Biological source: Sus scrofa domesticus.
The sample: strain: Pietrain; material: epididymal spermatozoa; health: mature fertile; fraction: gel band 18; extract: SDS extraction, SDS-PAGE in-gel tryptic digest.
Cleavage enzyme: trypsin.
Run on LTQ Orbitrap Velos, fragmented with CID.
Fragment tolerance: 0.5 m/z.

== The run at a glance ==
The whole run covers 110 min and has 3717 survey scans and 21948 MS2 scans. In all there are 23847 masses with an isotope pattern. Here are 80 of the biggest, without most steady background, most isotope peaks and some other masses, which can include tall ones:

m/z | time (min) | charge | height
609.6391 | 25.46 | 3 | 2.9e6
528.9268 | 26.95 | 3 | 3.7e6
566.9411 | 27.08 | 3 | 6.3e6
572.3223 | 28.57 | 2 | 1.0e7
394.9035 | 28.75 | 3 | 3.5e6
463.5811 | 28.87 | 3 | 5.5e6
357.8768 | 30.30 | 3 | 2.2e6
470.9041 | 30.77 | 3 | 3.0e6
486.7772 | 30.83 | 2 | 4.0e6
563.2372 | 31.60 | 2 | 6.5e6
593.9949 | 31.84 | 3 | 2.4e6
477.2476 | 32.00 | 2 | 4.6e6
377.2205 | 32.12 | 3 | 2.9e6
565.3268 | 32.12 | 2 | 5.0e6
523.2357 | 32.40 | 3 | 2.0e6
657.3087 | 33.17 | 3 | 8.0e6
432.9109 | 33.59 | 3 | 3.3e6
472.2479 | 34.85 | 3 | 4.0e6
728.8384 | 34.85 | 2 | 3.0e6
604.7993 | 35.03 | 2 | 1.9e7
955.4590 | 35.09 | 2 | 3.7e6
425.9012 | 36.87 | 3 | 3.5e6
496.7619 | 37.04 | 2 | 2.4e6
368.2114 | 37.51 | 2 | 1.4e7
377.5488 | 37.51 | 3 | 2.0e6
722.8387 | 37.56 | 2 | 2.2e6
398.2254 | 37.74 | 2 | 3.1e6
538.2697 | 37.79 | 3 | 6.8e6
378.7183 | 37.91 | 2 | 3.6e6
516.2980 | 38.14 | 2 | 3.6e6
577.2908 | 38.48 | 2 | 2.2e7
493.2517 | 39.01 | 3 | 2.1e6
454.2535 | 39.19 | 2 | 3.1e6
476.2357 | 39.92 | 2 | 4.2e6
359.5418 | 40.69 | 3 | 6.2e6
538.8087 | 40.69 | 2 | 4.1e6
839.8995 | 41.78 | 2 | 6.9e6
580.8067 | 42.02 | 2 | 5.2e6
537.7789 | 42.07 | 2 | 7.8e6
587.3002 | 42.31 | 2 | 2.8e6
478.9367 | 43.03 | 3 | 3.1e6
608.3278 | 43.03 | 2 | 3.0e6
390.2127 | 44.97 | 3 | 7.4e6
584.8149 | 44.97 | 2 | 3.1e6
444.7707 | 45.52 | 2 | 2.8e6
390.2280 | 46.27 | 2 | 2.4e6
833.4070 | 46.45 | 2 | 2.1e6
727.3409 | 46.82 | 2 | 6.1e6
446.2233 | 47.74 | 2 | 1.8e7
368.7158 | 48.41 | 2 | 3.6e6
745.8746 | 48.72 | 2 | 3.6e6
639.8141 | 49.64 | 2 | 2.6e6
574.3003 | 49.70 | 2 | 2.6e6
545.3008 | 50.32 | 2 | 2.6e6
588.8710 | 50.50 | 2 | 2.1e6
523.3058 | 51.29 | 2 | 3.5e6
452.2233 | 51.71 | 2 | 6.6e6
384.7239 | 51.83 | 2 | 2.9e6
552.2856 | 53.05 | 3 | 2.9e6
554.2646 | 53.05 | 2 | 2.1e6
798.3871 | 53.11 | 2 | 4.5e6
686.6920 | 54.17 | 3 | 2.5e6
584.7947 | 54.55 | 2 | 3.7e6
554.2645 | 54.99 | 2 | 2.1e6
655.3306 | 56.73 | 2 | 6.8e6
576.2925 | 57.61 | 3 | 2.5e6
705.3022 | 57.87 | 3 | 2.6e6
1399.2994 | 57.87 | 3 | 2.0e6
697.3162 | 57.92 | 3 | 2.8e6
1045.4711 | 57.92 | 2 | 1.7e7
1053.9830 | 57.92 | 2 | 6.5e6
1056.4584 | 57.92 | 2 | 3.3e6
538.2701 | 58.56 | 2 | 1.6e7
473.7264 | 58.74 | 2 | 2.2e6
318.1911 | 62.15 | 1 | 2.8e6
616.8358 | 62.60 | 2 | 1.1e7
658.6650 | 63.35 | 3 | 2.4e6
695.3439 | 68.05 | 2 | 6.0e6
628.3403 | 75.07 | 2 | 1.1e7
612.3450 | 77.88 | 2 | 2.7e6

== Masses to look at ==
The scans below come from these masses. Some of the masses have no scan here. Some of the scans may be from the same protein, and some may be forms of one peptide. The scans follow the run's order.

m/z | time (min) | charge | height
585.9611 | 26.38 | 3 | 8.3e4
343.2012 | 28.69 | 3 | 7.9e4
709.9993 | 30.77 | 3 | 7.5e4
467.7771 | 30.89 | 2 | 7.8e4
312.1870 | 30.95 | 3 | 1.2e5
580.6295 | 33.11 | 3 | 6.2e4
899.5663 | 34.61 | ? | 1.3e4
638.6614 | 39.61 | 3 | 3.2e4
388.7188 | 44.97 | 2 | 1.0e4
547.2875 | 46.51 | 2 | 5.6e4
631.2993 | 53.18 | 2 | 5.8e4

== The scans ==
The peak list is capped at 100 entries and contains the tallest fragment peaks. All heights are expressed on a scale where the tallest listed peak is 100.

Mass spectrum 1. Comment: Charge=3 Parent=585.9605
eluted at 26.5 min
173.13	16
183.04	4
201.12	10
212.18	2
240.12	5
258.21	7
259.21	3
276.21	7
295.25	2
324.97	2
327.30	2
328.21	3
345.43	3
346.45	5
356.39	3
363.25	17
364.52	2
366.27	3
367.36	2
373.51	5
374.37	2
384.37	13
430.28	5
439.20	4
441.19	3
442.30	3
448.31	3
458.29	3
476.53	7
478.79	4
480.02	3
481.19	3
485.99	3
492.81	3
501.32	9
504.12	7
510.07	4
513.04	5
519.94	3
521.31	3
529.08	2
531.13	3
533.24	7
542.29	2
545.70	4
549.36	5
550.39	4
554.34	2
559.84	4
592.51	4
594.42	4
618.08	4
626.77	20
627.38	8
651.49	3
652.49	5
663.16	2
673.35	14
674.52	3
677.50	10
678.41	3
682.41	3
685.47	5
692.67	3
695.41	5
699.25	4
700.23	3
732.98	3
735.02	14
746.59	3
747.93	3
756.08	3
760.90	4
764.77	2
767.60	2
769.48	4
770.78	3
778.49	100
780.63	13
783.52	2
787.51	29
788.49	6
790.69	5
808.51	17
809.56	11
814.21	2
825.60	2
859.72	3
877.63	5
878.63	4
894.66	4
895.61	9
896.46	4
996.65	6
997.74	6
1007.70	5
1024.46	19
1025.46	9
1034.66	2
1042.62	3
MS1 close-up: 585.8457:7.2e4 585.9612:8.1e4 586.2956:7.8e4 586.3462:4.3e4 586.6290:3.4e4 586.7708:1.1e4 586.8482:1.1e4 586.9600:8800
Match: SLSSEPHM[Oxidation]VVTAQPTR, probability 70%
Peak labels: y14^2 at 778.49 | y11^2 at 626.77 | a2 at 173.13 | y6 at 673.35 | y13^2 at 735.02 | b2 at 201.12 | y4 at 501.32 | y2 at 276.21 | y6 13C at 674.52 | y5-H2O at 554.34

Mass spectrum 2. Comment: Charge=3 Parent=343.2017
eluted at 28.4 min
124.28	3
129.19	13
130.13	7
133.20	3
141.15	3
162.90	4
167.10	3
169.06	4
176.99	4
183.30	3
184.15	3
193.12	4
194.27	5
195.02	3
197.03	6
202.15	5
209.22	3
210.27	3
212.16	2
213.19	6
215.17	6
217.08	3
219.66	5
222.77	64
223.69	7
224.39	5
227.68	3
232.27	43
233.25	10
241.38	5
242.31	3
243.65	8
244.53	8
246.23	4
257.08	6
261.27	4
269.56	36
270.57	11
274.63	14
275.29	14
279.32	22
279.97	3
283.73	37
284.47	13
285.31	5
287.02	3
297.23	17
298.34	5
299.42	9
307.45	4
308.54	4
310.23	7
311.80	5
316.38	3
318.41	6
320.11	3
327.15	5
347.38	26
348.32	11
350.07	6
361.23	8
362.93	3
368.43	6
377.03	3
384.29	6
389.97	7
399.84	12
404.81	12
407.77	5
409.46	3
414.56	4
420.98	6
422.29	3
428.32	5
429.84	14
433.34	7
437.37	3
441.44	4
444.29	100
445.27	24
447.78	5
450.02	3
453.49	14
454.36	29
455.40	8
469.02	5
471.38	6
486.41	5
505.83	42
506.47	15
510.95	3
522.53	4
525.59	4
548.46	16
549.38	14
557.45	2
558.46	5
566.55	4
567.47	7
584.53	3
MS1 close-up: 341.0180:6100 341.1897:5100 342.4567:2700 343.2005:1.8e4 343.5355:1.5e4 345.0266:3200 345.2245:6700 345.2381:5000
Match: QTLKLPDGR, probability 95%
Peak labels: y4 at 444.29 | y4^2 at 222.77 | y2 at 232.27 | b5-H2O^2 at 283.73 | y3 at 347.38 | y4 13C at 445.27 | y5^2 at 279.32 | y7^2 at 399.84 | b4 at 471.38 | b5 at 584.53 | y5 at 557.45

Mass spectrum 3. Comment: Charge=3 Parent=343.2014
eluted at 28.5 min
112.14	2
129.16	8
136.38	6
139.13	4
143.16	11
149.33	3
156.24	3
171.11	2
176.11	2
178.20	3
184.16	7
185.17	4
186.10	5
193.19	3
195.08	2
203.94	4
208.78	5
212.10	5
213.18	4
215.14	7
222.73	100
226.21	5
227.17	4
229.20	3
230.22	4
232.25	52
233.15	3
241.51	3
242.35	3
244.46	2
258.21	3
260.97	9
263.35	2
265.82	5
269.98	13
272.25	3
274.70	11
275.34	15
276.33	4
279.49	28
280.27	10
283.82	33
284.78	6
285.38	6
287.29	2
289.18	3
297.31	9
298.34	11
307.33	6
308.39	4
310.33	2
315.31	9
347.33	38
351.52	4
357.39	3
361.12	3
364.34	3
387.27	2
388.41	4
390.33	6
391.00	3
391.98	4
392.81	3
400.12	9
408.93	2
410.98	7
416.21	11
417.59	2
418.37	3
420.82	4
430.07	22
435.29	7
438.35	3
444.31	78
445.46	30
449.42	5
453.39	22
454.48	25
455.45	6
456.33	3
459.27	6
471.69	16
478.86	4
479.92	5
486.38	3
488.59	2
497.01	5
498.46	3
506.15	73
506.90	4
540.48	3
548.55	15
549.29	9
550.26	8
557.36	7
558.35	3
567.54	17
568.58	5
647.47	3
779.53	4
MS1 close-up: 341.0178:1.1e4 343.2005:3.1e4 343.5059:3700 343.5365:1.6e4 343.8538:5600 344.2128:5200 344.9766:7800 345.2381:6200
The same precursor as scan 2 and at about the same time. Shared peaks include scan 2's y2, y3, y4, y4^2, y5, y5^2 and y7^2.
Match: QTLKLPDGR, probability 95%
Peak labels: y4^2 at 222.73 | y4 at 444.31 | y2 at 232.25 | y3 at 347.33 | b5-H2O^2 at 283.82 | y4 13C at 445.46 | y5^2 at 279.49 | b4-H2O at 453.39 | a3 at 315.31 | y7^2 at 400.12 | y5 at 557.36 | b2 at 230.22 | y5 13C at 558.35

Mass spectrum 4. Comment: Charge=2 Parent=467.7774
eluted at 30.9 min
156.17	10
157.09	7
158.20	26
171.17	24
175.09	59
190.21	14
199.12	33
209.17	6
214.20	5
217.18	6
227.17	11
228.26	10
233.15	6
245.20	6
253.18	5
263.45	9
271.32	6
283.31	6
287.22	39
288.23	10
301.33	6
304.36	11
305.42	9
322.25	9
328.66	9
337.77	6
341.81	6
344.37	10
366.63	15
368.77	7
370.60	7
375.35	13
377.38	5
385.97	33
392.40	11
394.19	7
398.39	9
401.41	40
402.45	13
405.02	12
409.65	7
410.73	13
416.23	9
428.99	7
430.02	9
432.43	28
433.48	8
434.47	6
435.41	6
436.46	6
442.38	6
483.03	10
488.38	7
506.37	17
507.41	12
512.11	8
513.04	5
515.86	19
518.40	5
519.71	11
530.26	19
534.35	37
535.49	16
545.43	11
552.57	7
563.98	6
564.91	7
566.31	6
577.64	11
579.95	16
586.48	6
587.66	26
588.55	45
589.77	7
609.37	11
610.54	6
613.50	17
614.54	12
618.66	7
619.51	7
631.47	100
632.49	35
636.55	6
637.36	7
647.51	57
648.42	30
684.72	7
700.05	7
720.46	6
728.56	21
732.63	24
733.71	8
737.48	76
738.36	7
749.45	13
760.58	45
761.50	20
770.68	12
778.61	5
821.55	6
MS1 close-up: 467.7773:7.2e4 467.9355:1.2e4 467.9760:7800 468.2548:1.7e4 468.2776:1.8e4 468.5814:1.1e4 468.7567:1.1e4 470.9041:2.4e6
Match: FRTELLR, probability 99%
Peak labels: y5 at 631.47 | y1 at 175.09 | b5 at 647.51 | b6 at 760.58 | y3 at 401.41 | b2-NH3 at 287.22 | b4 at 534.35 | y5 13C at 632.49 | b5 13C at 648.42 | y1-NH3 at 158.20 | b6 13C at 761.50 | y4 at 530.26 | b4 13C at 535.49 | y3 13C at 402.45 | b2 at 304.36 | y2-NH3 at 271.32 | a3 at 377.38

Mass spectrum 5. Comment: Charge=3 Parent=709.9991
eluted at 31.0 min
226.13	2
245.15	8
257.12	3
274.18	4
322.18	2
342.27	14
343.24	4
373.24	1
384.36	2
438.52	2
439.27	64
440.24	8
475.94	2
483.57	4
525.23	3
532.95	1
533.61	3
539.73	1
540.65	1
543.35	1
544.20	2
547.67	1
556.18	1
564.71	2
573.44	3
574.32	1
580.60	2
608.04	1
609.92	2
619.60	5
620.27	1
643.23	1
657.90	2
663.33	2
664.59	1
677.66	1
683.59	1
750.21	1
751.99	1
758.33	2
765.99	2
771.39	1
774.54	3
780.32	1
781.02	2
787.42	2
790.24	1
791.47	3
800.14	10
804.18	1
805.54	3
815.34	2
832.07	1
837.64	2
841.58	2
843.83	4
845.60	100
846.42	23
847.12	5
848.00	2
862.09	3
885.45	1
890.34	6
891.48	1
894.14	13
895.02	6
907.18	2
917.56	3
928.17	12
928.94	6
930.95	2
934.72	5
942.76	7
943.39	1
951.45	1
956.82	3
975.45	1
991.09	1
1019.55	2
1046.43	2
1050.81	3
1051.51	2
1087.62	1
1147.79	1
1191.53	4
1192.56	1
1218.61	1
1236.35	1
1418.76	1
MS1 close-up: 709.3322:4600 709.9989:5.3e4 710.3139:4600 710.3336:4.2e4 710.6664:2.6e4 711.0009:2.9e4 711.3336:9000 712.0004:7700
Match: LC[Carbamidomethyl]PKPC[Carbamidomethyl]PPKC[Carbamidomethyl]PPPC[Carbamidomethyl]PPPE, probability 99%
Peak labels: b14^2 at 845.60 | y4 at 439.27 | y3 at 342.27 | b15^2 at 894.14 | y16^2 at 928.17 | y4 13C at 440.24 | y2 at 245.15 | b16^2 at 942.76 | y8 at 890.34 | b2 at 274.18 | y14^2 at 815.34 | y8 13C at 891.48

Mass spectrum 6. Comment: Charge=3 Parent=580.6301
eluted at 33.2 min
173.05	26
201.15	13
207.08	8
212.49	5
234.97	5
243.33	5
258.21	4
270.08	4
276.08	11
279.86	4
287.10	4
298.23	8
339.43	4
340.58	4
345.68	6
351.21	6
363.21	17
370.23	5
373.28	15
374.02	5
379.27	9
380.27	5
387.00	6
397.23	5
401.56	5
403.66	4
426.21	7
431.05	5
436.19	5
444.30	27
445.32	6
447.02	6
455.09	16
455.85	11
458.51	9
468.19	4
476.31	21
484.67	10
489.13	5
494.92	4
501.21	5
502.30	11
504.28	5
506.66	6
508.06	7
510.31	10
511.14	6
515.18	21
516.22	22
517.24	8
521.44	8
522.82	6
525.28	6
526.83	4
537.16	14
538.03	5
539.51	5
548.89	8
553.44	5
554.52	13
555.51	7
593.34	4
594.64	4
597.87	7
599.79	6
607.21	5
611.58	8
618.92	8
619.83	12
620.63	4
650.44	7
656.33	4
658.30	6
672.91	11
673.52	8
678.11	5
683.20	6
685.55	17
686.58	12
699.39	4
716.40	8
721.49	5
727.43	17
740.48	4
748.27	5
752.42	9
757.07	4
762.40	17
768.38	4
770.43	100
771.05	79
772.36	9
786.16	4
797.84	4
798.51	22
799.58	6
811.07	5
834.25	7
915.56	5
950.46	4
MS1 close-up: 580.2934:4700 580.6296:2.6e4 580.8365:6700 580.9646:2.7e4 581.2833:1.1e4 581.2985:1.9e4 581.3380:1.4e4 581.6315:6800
Match: SLSSEPHMVVTAQPTR, probability 99%
Peak labels: y14^2 at 770.43 | a2 at 173.05 | y3 at 373.28 | b2 at 201.15 | y2 at 276.08 | b9^2 at 484.67 | y7 at 772.36 | y11^2 at 618.92 | b5 at 504.28 | y4 at 501.21

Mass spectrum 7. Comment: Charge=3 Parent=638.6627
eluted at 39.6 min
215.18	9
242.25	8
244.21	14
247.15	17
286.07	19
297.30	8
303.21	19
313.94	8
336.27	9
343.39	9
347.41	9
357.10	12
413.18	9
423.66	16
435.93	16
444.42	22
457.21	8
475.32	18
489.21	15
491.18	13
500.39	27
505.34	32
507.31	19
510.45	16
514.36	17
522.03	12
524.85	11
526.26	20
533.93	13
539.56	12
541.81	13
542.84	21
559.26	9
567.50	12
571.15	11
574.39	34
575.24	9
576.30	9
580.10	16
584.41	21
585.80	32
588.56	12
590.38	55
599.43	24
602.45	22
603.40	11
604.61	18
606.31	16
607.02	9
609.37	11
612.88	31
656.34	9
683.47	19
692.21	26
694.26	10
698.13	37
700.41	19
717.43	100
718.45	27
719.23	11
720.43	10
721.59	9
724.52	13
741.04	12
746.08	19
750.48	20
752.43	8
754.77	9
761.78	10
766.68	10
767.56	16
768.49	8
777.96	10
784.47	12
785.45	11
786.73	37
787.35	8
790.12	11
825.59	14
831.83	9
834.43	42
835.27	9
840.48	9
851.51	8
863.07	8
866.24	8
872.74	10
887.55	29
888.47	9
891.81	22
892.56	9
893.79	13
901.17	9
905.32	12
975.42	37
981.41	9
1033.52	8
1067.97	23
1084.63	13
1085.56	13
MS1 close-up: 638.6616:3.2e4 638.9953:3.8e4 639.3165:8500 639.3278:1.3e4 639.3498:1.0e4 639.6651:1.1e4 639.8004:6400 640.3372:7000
Match: AGTITSHVPYGINQKVN[Deamidated]N, probability 45%; AGTITSHVPYGIN[Deamidated]QKVNN, probability 10%; AGTITSHVPYGINQ[Deamidated]KVNN, probability 10%; AGTITSHVPYGINQKVNN[Deamidated], probability 5%
Peak labels (top candidate): y6 at 717.43 | b12-H2O^2 or y16-H2O^3 at 590.38 | b16^2 at 834.43 | y14^2 at 786.73 | y10^2 at 574.39 | b10-H2O^2 at 505.34 | y8 at 887.55 | y6 13C at 718.45 | b12^2 at 599.43 | b17^2 at 891.81 | b5 or y8^2 at 444.42 | b11^2 at 542.84 | y4 at 475.32 | b8 at 767.56 | b11 at 1084.63 | y16^2 at 893.79 | b15^2 at 784.47 | y3 at 347.41 | b4 at 343.39 | y8 13C at 888.47 | b8 13C at 768.49

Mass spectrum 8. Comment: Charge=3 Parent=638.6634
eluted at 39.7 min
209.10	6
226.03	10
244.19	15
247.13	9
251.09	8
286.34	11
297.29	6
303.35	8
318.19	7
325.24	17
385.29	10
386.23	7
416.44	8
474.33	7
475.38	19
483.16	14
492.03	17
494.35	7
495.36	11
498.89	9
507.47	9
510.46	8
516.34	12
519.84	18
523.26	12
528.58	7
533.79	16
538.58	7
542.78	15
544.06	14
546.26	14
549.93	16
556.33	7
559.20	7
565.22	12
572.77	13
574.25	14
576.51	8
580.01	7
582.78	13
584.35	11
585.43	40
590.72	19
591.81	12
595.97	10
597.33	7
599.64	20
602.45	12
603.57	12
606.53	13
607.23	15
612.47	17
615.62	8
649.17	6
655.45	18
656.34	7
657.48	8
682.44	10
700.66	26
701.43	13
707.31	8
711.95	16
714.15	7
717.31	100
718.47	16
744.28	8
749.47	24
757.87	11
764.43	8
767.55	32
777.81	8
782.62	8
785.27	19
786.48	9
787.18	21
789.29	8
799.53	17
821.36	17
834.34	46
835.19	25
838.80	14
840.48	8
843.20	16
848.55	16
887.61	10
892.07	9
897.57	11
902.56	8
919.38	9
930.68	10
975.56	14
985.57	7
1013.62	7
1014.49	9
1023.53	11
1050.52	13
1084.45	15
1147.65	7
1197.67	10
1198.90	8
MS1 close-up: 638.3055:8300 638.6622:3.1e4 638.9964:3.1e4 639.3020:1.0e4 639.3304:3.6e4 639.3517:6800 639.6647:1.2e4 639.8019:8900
Match: AGTITSHVPYGIN[Deamidated]QKVNN, probability 55%; AGTITSHVPYGINQ[Deamidated]KVNN, probability 35%
Peak labels (top candidate): y6 at 717.31 | b16^2 at 834.34 | y5-NH3 at 585.43 | b8 at 767.55 | b8-H2O at 749.47 | b12^2 at 599.64 | b4-H2O at 325.24 | y6 13C at 718.47 | y15^2 at 843.20 | b11 at 1084.45 | b11^2 at 542.78 | y10^2 at 574.25 | y9 at 1050.52 | y5 at 602.45 | y5-H2O at 584.35 | b12 at 1197.67 | y8 at 887.61 | y2 at 247.13 | y10 at 1147.65 | y4 at 474.33

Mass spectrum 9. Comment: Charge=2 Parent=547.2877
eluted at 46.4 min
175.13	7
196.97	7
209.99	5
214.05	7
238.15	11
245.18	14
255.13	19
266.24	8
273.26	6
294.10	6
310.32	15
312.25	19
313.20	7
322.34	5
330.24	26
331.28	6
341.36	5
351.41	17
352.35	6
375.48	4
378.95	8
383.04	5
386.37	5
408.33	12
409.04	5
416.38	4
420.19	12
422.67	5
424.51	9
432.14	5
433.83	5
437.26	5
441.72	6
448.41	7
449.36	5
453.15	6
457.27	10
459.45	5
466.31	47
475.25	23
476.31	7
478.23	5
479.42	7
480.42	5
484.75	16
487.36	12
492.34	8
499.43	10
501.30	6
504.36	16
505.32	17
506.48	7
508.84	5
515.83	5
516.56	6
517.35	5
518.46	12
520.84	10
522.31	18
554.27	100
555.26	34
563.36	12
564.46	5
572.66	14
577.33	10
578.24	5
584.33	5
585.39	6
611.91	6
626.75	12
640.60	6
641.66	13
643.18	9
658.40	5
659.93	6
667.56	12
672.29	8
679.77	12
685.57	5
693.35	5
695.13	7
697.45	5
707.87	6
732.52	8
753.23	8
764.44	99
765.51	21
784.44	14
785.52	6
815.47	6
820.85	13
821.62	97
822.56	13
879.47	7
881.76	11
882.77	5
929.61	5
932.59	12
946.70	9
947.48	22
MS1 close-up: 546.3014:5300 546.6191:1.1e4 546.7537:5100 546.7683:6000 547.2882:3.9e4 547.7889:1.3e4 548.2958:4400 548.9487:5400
Match: GSQGPLPFYK, probability 99%
Peak labels: y4 at 554.27 | y6 at 764.44 | y7 at 821.62 | y4 13C at 555.26 | b4 at 330.24 | y8^2 at 475.25 | b9 at 947.48 | y6 13C at 765.51 | b3-H2O at 255.13 | b4-H2O at 312.25 | b6-H2O at 522.31 | y2 at 310.32 | b8 at 784.44 | a3 at 245.18 | y7 13C at 822.56 | y8-NH3 at 932.59 | y5 at 667.56 | y3 at 457.27 | b8 13C at 785.52 | b3 at 273.26

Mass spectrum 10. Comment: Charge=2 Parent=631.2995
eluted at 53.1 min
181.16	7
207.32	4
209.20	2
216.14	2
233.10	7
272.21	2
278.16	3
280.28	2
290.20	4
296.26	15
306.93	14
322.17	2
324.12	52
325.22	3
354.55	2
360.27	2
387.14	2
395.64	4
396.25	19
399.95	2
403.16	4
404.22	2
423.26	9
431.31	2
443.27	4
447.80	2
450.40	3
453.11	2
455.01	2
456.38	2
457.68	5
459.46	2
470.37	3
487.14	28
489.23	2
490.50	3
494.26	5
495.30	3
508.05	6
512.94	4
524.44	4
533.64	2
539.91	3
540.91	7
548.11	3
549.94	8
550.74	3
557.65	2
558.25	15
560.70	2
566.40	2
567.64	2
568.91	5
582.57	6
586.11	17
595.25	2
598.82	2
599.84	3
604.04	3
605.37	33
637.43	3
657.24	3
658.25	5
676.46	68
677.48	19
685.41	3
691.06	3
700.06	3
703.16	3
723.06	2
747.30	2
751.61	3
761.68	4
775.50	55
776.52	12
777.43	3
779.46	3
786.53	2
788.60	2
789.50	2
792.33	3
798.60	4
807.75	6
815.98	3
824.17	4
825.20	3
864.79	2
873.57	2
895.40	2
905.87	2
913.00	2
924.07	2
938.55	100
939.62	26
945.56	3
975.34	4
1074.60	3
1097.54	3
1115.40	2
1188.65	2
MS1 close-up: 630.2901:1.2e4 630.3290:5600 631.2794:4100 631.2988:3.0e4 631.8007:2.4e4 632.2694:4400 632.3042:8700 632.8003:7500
Match: YC[Carbamidomethyl]YVAPDFVK, probability 99%
Peak labels: y8 at 938.55 | y6 at 676.46 | y7 at 775.50 | b2 at 324.12 | y5 at 605.37 | b3 at 487.14 | y8 13C at 939.62 | y6 13C at 677.48 | b4 at 586.11 | a2 at 296.26 | a4 at 558.25 | y7 13C at 776.52 | b5 at 657.24 | b9-H2O at 1097.54

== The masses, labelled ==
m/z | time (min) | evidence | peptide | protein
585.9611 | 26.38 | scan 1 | SLSSEPHM[Oxidation]VVTAQPTR (uncertain) | ACTL9, if the peptide is right
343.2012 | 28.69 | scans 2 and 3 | QTLKLPDGR | ACTL9
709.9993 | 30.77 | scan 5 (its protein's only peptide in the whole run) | LC[Carbamidomethyl]PKPC[Carbamidomethyl]PPKC[Carbamidomethyl]PPPC[Carbamidomethyl]PPPE | LELP1 (rests on one peptide)
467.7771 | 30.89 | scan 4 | FRTELLR | ACTL9
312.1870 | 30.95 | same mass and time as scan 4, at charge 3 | FRTELLR | ACTL9
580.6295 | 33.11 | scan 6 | SLSSEPHMVVTAQPTR | ACTL9
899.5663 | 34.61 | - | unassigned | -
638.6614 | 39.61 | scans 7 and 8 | AGTITSHVPYGIN[Deamidated]QKVNN (site uncertain) | Cytosolic 5'-nucleotidase 1B (A0A4X1U7R5)
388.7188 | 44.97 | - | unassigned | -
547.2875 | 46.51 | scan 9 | GSQGPLPFYK | Mitochondrial dicarboxylate carrier (A0A8D1ZFS0)
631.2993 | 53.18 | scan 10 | YC[Carbamidomethyl]YVAPDFVK | ACTL9

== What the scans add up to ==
- Scans 2, 3, 4, 6 and 10: 4 peptides of Actin like 9 (ACTL9, A0A4X1VLN3). These scans cover residues 258-267, 278-286 and 354-376 of its 416 residues. Scan 1 may belong here too.